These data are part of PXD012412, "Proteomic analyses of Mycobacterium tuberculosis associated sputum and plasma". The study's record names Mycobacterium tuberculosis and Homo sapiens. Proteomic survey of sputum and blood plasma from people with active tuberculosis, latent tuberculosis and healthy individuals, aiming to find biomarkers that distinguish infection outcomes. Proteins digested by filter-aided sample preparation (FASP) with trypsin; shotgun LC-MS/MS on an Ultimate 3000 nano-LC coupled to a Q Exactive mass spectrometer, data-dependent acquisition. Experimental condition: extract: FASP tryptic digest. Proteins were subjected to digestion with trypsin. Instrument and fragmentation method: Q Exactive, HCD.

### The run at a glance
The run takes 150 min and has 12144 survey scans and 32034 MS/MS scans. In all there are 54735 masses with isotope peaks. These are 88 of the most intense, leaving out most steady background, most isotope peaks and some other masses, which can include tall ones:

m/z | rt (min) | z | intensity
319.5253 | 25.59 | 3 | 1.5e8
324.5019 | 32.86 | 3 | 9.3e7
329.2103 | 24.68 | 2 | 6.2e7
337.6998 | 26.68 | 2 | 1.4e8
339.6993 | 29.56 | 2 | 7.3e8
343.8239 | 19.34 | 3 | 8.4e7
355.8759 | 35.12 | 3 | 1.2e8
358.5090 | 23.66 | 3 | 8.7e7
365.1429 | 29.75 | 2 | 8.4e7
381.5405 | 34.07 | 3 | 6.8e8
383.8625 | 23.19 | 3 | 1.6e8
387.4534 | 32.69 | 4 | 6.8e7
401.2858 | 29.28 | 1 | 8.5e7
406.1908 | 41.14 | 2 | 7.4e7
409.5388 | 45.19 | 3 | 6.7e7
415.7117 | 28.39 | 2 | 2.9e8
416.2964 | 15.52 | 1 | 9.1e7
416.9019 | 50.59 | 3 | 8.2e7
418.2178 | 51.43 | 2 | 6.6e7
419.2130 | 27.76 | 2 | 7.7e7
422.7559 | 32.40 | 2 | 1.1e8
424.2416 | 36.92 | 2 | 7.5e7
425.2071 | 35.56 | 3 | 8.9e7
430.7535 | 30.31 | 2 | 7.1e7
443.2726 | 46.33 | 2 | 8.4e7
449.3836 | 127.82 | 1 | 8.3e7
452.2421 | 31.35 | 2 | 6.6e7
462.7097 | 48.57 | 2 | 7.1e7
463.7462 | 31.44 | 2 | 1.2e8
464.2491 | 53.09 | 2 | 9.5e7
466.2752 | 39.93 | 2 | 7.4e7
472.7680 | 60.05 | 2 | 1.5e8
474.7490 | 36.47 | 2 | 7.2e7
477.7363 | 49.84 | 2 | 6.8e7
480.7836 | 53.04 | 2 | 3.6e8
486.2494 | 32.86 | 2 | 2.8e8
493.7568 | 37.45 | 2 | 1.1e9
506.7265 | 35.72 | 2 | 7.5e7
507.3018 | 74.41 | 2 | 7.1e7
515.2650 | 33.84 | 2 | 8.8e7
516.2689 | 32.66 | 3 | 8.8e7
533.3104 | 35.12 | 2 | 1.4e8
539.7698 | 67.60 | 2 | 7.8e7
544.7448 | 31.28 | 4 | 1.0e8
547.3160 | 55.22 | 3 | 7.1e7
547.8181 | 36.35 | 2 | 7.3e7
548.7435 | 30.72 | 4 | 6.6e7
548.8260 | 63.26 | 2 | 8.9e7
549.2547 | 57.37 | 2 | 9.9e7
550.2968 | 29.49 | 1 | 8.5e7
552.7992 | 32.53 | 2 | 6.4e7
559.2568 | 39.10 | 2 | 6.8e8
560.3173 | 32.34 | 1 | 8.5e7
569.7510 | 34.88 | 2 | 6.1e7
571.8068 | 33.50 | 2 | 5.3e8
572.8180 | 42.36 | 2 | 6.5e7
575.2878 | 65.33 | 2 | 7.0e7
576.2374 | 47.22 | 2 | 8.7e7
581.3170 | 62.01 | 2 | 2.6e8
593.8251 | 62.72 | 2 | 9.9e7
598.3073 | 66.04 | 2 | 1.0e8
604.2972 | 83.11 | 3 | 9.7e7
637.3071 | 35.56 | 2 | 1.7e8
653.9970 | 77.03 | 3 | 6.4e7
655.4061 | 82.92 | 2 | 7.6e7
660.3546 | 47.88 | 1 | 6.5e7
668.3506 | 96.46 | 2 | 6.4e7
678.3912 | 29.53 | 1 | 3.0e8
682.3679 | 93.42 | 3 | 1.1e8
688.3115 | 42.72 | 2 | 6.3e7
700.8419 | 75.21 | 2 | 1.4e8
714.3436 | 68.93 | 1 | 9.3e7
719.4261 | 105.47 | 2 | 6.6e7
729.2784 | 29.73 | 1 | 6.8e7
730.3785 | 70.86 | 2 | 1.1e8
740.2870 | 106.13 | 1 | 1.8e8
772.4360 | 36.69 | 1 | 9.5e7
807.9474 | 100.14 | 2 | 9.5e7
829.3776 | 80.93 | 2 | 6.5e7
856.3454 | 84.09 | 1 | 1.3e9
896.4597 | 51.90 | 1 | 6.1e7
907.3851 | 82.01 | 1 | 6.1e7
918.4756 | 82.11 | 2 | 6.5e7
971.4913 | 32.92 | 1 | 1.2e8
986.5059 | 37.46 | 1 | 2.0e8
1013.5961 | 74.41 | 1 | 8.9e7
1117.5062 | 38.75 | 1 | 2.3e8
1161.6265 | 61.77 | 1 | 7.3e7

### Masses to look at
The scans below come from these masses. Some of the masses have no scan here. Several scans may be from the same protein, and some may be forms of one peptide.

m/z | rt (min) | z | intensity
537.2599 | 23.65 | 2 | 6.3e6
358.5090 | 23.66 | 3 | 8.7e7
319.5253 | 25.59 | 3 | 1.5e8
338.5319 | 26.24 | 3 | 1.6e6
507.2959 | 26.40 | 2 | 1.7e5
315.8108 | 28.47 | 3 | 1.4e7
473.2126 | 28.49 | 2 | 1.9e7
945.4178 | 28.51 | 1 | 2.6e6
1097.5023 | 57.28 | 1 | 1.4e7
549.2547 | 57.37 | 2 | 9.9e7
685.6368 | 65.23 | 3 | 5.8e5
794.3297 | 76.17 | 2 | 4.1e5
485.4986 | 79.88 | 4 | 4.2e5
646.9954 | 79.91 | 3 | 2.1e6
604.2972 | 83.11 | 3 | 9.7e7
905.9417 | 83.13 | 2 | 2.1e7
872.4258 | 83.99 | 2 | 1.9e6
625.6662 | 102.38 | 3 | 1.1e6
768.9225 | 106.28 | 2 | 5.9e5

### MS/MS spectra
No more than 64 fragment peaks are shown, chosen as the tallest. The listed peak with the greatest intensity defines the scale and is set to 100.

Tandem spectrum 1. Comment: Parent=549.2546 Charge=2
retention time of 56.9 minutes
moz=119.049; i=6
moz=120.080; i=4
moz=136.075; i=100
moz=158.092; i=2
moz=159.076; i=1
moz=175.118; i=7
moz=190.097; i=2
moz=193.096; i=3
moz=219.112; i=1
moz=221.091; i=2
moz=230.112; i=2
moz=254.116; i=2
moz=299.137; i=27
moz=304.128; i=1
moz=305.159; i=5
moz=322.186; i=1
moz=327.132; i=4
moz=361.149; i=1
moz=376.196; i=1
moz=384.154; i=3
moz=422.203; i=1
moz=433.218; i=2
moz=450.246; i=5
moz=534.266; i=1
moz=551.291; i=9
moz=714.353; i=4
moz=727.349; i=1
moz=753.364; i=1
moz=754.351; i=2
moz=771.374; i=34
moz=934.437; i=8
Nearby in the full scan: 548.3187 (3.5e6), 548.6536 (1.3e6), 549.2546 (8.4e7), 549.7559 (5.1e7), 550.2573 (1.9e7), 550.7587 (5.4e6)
Fragment matches: imm. F (120.08) | imm. Y (136.08) | y1-NH3 (158.09) | internal TG (159.08) | y1 (175.12) | internal YG-CO (193.10) | internal AF (219.11) | internal YG (221.09) | internal TGA (230.11) | a2 (299.14) | y2-NH3 (305.16) | y2 (322.19) | b2 (327.13) | y3-NH3 (376.20) | b3 (384.15) | y4-NH3 (433.22) | y4 (450.25) | y5-NH3 (534.27) | y5 (551.29) | y6 (714.35) | y7-H2O (753.36) | y7-NH3 (754.35) | y7 (771.37) | y8 (934.44)
Call: YYGYTGAFR - 99%
From: Lactotransferrin (LTF, P02788) (or a close relative)

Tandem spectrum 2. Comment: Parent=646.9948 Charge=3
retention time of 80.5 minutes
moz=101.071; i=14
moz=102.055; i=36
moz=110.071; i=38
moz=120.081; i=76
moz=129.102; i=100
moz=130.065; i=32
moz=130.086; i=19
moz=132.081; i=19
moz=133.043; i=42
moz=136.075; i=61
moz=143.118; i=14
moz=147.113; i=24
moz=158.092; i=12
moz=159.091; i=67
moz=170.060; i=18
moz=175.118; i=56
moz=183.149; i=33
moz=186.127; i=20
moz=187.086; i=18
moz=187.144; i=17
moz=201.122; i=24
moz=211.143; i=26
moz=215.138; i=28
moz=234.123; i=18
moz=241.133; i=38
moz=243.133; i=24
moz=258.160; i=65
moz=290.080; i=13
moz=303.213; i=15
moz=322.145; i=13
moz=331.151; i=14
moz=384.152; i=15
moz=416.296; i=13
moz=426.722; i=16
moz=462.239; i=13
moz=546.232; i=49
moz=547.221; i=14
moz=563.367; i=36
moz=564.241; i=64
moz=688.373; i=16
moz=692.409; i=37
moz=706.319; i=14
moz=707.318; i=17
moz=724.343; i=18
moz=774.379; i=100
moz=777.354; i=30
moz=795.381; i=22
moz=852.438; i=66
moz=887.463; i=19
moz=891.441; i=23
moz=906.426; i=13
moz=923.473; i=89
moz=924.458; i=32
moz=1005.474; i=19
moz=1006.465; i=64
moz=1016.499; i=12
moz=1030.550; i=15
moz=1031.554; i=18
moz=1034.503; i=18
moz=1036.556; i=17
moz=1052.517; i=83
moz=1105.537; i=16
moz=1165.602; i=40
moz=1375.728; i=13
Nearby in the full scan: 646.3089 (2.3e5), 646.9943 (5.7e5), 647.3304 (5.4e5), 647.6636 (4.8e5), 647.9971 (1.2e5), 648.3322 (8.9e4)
Fragment matches: imm. E (102.06) | imm. F (120.08) | y1-H2O (129.10) | y1-NH3 (130.09) | imm. C(cam) (133.04) | y1 (147.11) | internal PL-CO (183.15) | internal PL (211.14) | internal LE-CO (215.14) | internal LE (243.13) | internal C[+57.0215]E (290.08) | y2 (303.21) | b6-H2O++ (322.15) | b6++ (331.15) | y3 (416.30) | y6++ (426.72) | y7++ (462.24) | b5-H2O (546.23) | b5-NH3 (547.22) | y4 (563.37) | b5 (564.24) | y11++ (688.37) | y5 (692.41) | b7 (774.38) | y6 (852.44) | b8 (887.46) | y7 (923.47) | b9 (1016.50) | y8-H2O (1034.50) | y8 (1052.52) | y9 (1165.60) | y11 (1375.73)
Call: KC[+57.0215]STSPLLEAC[+57.0215]EFLRK - 99%
From: Lactotransferrin (LTF, P02788)

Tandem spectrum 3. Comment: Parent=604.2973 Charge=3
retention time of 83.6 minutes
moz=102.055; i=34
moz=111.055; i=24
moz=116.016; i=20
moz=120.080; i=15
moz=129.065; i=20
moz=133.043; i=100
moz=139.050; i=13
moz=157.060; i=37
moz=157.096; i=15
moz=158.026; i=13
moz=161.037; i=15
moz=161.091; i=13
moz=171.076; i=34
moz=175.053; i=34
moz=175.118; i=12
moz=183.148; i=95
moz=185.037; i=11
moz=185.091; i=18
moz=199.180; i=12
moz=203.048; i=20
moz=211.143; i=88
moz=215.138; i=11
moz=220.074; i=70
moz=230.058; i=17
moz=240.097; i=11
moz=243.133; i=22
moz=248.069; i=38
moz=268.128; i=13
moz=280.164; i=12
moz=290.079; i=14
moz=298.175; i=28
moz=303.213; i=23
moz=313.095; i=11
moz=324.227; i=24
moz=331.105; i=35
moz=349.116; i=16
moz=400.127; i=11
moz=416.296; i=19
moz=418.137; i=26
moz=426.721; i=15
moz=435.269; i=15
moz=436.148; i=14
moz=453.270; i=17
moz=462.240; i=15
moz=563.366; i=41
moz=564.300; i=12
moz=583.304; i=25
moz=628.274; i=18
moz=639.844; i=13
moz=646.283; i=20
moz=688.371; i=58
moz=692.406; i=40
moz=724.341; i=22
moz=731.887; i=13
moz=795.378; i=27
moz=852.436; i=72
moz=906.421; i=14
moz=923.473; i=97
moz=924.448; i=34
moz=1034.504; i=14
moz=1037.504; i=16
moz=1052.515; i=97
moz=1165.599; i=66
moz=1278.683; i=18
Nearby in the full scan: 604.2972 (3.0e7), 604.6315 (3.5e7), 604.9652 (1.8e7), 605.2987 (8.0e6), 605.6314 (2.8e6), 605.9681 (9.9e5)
Relative to scan 2, the neutral mass is about 128.09 Da lighter. The peaks in common include scan 2's y5, y6, y6++, y7, y7++, y8, y9 and y11++. Moved by the same mass: scan 2's b5 to 436.15 (b4 here), b7 to 646.28 (b6 here).
Fragment matches: imm. E (102.06) | imm. F (120.08) | a1 (133.04) | internal SP-CO (157.10) | internal PL-CO (183.15) | internal SP (185.09) | internal PL (211.14) | internal LE-CO (215.14) | a2 (220.07) | b2-H2O (230.06) | internal LE (243.13) | b2 (248.07) | internal SPL-H2O (280.16) | internal C[+57.0215]E (290.08) | internal SPL (298.18) | y2 (303.21) | internal PLL (324.23) | b3-H2O (331.11) | b3 (349.12) | y3 (416.30) | b4-H2O (418.14) | y6++ (426.72) | b4 (436.15) | internal PLLE (453.27) | y7++ (462.24) | y4 (563.37) | y9++ (583.30) | b6-H2O (628.27) | y10++ (639.84) | b6 (646.28) | y11++ (688.37) | y5 (692.41) | y12++ (731.89) | y6 (852.44) | y7 (923.47) | y8-H2O (1034.50) | y8 (1052.52) | y9 (1165.60) | y10 (1278.68)
Call: C[+57.0215]STSPLLEAC[+57.0215]EFLRK - 99%
From: Lactotransferrin (LTF, P02788)

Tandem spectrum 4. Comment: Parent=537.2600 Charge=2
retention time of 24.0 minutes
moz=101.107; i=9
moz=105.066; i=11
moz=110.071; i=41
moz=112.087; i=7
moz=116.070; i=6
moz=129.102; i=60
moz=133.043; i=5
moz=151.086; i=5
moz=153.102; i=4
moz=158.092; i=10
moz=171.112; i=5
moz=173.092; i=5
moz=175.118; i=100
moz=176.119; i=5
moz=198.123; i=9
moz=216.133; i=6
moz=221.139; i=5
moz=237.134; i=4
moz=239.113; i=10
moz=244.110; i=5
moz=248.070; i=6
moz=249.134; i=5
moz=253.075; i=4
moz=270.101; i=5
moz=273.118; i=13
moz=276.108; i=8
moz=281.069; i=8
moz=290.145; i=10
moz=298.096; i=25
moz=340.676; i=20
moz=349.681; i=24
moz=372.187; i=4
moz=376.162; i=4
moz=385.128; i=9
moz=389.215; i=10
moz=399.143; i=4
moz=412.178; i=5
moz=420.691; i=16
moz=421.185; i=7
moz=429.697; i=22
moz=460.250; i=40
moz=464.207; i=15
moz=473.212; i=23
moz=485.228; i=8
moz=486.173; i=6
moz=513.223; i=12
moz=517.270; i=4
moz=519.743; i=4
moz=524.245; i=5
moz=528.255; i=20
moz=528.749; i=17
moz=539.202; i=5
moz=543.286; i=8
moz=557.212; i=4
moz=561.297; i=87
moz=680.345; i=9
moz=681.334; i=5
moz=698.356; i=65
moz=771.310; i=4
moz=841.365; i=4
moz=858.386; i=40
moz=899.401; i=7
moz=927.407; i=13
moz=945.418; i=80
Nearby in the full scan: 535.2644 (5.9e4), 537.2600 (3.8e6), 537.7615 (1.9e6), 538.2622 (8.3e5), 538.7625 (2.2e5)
Fragment matches: a1 (101.11) | imm. H (110.07) | imm. R-NH3 (112.09) | imm. C(cam) (133.04) | y1-NH3 (158.09) | internal AV (171.11) | internal TA (173.09) | y1 (175.12) | b2-H2O (198.12) | b2 (216.13) | internal HT (239.11) | internal SC[+57.0215] (248.07) | internal C[+57.0215]H-CO (270.10) | y2-NH3 (273.12) | y2 (290.15) | internal C[+57.0215]H (298.10) | y6-H2O++ (340.68) | y6++ (349.68) | y3-NH3 (372.19) | b3 (376.16) | internal SC[+57.0215]H (385.13) | y3 (389.22) | internal C[+57.0215]HT (399.14) | y7-H2O++ (420.69) | y7-NH3++ (421.19) | y7++ (429.70) | y4 (460.25) | y8-H2O++ (464.21) | y8++ (473.21) | a4 (485.23) | internal SC[+57.0215]HT (486.17) | b4 (513.22) | p-H2O++ (528.26) | p-NH3++ (528.75) | y5-H2O (543.29) | y5 (561.30) | y6-H2O (680.35) | y6-NH3 (681.33) | y6 (698.36) | y7-NH3 (841.37) | y7 (858.39) | b8 (899.40) | y8-H2O (927.41) | y8 (945.42)
Call: KSC[+57.0215]HTAVDR - 99%
From: Lactotransferrin (LTF, P02788)

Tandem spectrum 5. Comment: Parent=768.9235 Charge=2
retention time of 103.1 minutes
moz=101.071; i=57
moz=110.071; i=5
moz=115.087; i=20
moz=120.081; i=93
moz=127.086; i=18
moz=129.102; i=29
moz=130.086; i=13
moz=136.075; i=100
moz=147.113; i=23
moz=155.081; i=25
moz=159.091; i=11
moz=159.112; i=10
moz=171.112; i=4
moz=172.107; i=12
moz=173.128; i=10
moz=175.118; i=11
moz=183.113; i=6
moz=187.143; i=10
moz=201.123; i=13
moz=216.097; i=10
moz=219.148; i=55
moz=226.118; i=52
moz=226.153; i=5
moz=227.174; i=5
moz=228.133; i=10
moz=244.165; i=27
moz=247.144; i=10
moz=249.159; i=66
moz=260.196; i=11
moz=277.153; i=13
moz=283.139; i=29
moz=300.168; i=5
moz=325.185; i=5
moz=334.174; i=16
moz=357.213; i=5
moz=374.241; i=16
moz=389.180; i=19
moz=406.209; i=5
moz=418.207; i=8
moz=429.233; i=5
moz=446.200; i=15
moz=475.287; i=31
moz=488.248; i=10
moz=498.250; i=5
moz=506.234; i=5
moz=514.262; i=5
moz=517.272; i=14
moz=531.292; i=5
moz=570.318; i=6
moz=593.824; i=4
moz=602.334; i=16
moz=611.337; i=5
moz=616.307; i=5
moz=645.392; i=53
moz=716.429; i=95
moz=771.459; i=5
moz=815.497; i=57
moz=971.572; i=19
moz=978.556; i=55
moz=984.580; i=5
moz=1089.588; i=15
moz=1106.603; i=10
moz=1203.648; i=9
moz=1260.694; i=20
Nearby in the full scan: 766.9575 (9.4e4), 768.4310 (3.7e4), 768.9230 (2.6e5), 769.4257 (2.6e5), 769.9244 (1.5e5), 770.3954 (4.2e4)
Fragment matches: imm. Q (101.07) | internal GP-CO (127.09) | y1-H2O (129.10) | y1-NH3 (130.09) | imm. Y (136.08) | y1 (147.11) | internal GP (155.08) | internal LG (171.11) | internal TN (216.10) | internal PQ (226.12) | internal NL (228.13) | a2 (249.16) | y2 (260.20) | b2 (277.15) | internal GPQ (283.14) | b3 (334.17) | y3-NH3 (357.21) | y3 (374.24) | internal PQY (389.18) | internal GPQY (446.20) | y4 (475.29) | internal PQYV (488.25) | y11-NH3++ (593.82) | y11++ (602.33) | internal PQYVAG (616.31) | y6 (645.39) | y7 (716.43) | y8 (815.50) | y9 (978.56) | y10-NH3 (1089.59) | y12 (1260.69)
Call: YLGPQYVAGITNLK - 99%
From: Lactotransferrin (LTF, P02788)

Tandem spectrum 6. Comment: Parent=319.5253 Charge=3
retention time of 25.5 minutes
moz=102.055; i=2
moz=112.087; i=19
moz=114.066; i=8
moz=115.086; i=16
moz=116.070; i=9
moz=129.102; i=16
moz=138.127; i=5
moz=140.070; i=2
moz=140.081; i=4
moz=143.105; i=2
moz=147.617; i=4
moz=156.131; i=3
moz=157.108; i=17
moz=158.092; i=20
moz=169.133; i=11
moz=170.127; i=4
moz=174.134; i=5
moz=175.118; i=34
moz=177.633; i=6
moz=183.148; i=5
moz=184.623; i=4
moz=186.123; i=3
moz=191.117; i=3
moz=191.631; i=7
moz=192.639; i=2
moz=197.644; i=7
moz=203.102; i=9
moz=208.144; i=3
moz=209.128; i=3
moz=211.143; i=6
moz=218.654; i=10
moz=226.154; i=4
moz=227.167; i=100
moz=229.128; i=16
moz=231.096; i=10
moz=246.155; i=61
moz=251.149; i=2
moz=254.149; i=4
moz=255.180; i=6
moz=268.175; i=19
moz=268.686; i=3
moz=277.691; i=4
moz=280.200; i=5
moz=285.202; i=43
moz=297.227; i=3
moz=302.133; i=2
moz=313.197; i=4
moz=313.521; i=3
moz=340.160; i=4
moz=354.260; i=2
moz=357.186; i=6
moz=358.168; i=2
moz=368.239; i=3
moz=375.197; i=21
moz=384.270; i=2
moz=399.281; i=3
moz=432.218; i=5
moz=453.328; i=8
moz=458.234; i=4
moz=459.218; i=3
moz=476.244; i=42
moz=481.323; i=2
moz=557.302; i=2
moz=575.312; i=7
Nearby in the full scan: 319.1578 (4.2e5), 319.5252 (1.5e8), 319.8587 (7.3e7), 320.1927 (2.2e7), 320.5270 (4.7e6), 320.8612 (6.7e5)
Fragment matches: imm. E (102.06) | imm. R-NH3 (112.09) | b2++ (143.11) | y1-H2O (157.11) | y1-NH3 (158.09) | y1 (175.12) | b3++ (191.63) | internal TE-CO (203.10) | internal KP (226.15) | y2-NH3 (229.13) | internal TE (231.10) | y2 (246.16) | b2-NH3 (268.18) | b2 (285.20) | internal TEA (302.13) | p-H2O+++ (313.52) | a3 (354.26) | y3-H2O (357.19) | y3-NH3 (358.17) | y3 (375.20) | a4 (453.33) | y4-H2O (458.23) | y4-NH3 (459.22) | y4 (476.24) | b4 (481.32) | y5-H2O (557.30) | y5 (575.31)
Call: RKPVTEAR - 99%
From: Lactotransferrin (LTF, P02788)

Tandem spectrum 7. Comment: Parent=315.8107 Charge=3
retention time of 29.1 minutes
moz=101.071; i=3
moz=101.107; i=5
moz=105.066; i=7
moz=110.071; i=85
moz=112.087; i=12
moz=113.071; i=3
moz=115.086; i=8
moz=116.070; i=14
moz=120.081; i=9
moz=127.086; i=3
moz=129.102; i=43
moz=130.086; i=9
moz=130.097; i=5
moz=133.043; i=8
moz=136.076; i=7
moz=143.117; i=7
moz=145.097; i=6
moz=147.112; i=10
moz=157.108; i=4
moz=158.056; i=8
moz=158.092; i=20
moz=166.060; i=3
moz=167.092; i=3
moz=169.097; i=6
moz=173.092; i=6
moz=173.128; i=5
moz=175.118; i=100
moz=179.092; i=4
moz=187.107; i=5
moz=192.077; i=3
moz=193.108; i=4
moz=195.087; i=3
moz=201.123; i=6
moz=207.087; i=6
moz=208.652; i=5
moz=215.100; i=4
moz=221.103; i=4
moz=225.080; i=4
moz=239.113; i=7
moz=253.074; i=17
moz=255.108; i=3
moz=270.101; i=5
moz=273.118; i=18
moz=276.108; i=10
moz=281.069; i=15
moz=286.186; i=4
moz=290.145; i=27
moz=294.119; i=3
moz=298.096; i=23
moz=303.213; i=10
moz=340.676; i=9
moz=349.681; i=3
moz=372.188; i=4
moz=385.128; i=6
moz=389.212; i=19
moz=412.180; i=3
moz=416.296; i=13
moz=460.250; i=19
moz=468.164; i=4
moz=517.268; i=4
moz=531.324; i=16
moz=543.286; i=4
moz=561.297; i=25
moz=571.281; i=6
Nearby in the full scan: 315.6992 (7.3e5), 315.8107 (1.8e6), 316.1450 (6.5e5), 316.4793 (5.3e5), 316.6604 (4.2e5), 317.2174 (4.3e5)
Relative to scan 4, the neutral mass is about 128.10 Da lighter. The peaks in common include scan 4's y1, y2, y3, y4, y5 and y6++. Moved by the same mass: scan 4's b4 to 385.13 (b3 here).
Fragment matches: imm. H (110.07) | imm. R-NH3 (112.09) | imm. C(cam) (133.04) | internal TA-CO (145.10) | y1-H2O (157.11) | y1-NH3 (158.09) | internal TA (173.09) | y1 (175.12) | internal VD-CO (187.11) | internal VD (215.10) | internal HT-H2O (221.10) | internal HT (239.11) | b5-H2O++ (270.10) | y2-NH3 (273.12) | y2 (290.15) | internal C[+57.0215]H (298.10) | y6-H2O++ (340.68) | y6++ (349.68) | y3-NH3 (372.19) | b3 (385.13) | y3 (389.21) | y4 (460.25) | b4-H2O (468.16) | y5-H2O (543.29) | y5 (561.30)
Call: SC[+57.0215]HTAVDR - 99%
From: Lactotransferrin (LTF, P02788)

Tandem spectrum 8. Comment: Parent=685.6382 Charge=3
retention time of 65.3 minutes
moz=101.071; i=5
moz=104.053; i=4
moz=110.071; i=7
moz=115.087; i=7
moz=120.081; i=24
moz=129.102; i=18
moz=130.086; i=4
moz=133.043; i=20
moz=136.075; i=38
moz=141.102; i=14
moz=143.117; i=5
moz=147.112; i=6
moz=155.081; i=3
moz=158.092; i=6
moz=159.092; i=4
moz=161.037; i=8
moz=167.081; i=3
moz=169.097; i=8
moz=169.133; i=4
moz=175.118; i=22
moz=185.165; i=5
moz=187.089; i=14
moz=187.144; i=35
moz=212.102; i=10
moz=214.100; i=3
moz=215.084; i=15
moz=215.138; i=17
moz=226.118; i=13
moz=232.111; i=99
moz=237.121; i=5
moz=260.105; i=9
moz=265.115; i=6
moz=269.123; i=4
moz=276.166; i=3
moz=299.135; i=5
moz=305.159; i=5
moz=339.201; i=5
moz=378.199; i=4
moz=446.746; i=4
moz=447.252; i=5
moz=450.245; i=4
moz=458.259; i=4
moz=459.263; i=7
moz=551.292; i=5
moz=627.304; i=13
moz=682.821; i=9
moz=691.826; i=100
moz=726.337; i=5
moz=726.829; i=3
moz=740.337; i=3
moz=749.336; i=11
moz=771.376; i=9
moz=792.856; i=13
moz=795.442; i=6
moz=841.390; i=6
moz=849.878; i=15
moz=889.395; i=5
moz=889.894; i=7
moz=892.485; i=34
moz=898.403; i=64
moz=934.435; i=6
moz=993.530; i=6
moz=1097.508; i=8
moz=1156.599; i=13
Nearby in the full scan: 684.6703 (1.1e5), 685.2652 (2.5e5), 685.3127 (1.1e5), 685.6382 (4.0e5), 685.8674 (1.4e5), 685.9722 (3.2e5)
Relative to scan 1, the neutral mass is about 957.40 Da heavier. Recurring here: scan 1's y1, y4, y5, y7 and y8.
Fragment matches: imm. F (120.08) | a1 (133.04) | imm. Y (136.08) | y1-NH3 (158.09) | y1 (175.12) | internal PN (212.10) | a2 (232.11) | internal YT-CO (237.12) | b2 (260.11) | internal YT (265.12) | internal PNS (299.14) | y2-NH3 (305.16) | y4 (450.25) | y5 (551.29) | y10++ (627.30) | y11-H2O++ (682.82) | y11++ (691.83) | y12-H2O++ (740.34) | y12++ (749.34) | y7 (771.38) | y13++ (792.86) | y14++ (849.88) | y15-H2O++ (889.40) | y15-NH3++ (889.89) | y15++ (898.40) | y8 (934.44) | y9 (1097.51)
Call: C[+57.0215]VPNSN[+0.9840]ERYYGYTGAFR - 99%
From: Lactotransferrin (LTF, P02788)

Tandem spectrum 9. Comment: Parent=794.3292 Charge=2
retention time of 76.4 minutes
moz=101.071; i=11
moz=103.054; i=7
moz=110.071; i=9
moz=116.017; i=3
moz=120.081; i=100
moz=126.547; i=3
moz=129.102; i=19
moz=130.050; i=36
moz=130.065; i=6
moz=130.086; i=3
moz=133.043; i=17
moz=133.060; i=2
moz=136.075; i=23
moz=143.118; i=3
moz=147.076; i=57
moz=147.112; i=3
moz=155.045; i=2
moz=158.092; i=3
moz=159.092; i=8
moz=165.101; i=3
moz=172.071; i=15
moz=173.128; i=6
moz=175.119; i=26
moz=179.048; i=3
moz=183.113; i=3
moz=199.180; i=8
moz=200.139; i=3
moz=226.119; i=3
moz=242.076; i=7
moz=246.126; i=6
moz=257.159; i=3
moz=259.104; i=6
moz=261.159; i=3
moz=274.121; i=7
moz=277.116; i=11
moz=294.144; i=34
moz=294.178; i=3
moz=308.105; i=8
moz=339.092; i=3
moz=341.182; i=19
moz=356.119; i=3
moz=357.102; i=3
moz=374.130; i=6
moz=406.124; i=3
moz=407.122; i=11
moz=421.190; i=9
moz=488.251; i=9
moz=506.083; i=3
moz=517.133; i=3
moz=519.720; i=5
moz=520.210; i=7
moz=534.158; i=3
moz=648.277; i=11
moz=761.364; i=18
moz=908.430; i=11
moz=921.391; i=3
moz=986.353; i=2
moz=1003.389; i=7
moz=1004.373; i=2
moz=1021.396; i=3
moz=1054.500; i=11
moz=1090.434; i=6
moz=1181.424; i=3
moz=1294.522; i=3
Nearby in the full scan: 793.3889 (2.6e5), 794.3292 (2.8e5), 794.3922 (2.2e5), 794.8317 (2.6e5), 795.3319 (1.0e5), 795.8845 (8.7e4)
Fragment matches: imm. Q (101.07) | imm. F (120.08) | y1-NH3 (130.05) | imm. C(cam) (133.04) | y1 (147.08) | b2-NH3 (155.05) | b2 (172.07) | b3-NH3 (242.08) | internal C[+57.0215]L-CO (246.13) | b3 (259.10) | internal LF (261.16) | internal C[+57.0215]L (274.12) | y2-NH3 (277.12) | y2 (294.14) | internal FC[+57.0215] (308.11) | internal PDK (341.18) | b4-H2O (356.12) | b4-NH3 (357.10) | b4 (374.13) | internal FC[+57.0215]L (421.19) | internal PDKF (488.25) | b5-NH3 (517.13) | b5 (534.16) | internal PDKFC[+57.0215] (648.28) | internal PDKFC[+57.0215]L (761.36) | b9-H2O (1003.39) | b9-NH3 (1004.37) | b9 (1021.40) | y8 (1054.50) | b10 (1181.42) | b11 (1294.52)
Call: NGSDC[+57.0215]PDKFC[+57.0215]LFQ - 99%
From: Lactotransferrin (LTF, P02788)

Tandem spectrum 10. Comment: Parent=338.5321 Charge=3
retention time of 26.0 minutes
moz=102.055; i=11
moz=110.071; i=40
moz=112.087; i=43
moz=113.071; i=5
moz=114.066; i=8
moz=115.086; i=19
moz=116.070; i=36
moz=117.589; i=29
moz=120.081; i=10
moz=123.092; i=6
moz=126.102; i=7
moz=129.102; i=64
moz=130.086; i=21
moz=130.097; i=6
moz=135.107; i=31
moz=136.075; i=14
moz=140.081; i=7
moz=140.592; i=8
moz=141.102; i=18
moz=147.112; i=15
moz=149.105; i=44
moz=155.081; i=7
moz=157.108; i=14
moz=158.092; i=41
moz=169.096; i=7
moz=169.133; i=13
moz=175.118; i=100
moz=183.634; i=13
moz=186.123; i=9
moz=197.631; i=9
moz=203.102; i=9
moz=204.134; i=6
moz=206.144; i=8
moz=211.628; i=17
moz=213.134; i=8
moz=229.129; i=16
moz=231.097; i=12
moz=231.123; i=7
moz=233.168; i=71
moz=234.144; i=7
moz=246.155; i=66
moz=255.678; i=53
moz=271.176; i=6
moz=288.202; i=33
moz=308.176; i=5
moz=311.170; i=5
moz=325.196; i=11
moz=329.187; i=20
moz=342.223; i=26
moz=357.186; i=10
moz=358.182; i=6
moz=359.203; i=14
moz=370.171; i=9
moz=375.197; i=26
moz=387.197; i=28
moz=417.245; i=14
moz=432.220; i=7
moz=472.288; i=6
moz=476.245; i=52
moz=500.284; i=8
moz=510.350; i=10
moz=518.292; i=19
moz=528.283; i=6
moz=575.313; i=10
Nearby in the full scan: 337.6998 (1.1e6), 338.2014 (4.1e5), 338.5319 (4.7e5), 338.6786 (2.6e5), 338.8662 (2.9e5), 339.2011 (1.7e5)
Fragment matches: imm. E (102.06) | imm. R-NH3 (112.09) | y1-H2O (157.11) | y1-NH3 (158.09) | y1 (175.12) | b3-NH3++ (211.63) | y2-NH3 (229.13) | y2 (246.16) | b2-NH3 (325.20) | b2 (342.22) | y3-H2O (357.19) | y3 (375.20) | y4 (476.25) | y5 (575.31)
Call: RK[+57.0215]PVTEAR - 40% or [+57.0215]-RKPVTEAR - 30%
Positional isomers that this scan does not fully resolve.
From: Lactotransferrin (LTF, P02788), if the peptide is right

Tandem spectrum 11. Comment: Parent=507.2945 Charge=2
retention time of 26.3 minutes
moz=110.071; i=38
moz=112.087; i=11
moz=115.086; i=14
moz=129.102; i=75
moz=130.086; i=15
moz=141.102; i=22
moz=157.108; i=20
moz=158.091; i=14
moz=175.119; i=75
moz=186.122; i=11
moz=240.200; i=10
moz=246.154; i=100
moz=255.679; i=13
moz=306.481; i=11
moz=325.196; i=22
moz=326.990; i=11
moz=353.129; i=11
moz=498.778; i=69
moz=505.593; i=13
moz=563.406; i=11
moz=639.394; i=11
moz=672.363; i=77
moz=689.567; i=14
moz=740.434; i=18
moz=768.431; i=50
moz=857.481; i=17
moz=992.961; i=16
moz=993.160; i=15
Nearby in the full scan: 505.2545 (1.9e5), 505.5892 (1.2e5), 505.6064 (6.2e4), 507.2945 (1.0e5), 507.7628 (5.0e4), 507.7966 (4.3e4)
Fragment matches: imm. R-NH3 (112.09) | y1-H2O (157.11) | y1-NH3 (158.09) | y1 (175.12) | y2 (246.15) | b2-NH3 (325.20) | p-NH3++ (498.78) | b5 (639.39) | y6 (672.36) | a6 (740.43) | b6 (768.43) | y7 (857.48)
Call: RK[+57.0215]PVTEAR - 90%
From: Lactotransferrin (LTF, P02788)

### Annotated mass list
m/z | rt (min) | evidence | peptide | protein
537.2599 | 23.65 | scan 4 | KSC[+57.0215]HTAVDR | LTF
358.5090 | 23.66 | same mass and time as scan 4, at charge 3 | KSC[+57.0215]HTAVDR | LTF
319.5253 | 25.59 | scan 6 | RKPVTEAR | LTF
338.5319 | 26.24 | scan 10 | RK[+57.0215]PVTEAR (only a guess) | LTF, if the peptide is right
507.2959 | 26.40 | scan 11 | RK[+57.0215]PVTEAR | LTF
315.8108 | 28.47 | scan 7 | SC[+57.0215]HTAVDR | LTF
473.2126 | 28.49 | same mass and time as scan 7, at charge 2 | SC[+57.0215]HTAVDR | LTF
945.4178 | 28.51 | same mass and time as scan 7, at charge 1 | SC[+57.0215]HTAVDR | LTF
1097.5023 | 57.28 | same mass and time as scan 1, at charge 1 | YYGYTGAFR | LTF (or a close relative)
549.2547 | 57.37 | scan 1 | YYGYTGAFR | LTF (or a close relative)
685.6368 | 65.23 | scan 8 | C[+57.0215]VPNSN[+0.9840]ERYYGYTGAFR | LTF
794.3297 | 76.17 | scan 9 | NGSDC[+57.0215]PDKFC[+57.0215]LFQ | LTF
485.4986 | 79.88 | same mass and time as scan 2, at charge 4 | KC[+57.0215]STSPLLEAC[+57.0215]EFLRK | LTF
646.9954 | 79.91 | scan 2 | KC[+57.0215]STSPLLEAC[+57.0215]EFLRK | LTF
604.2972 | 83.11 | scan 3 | C[+57.0215]STSPLLEAC[+57.0215]EFLRK | LTF
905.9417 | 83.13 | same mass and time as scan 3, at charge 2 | C[+57.0215]STSPLLEAC[+57.0215]EFLRK | LTF
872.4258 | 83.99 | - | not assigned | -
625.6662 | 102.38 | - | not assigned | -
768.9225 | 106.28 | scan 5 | YLGPQYVAGITNLK | LTF

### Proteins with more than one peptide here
- Scans 1, 2, 3, 4, 5, 6, 7, 8, 9 and 11: 9 peptides of Lactotransferrin (LTF, P02788). These scans cover residues 476-484, 536-552, 599-606, 642-654 and 681-710 of its 710 residues. 1 of the peptides could also come from a close relative. Scan 10 may belong here too.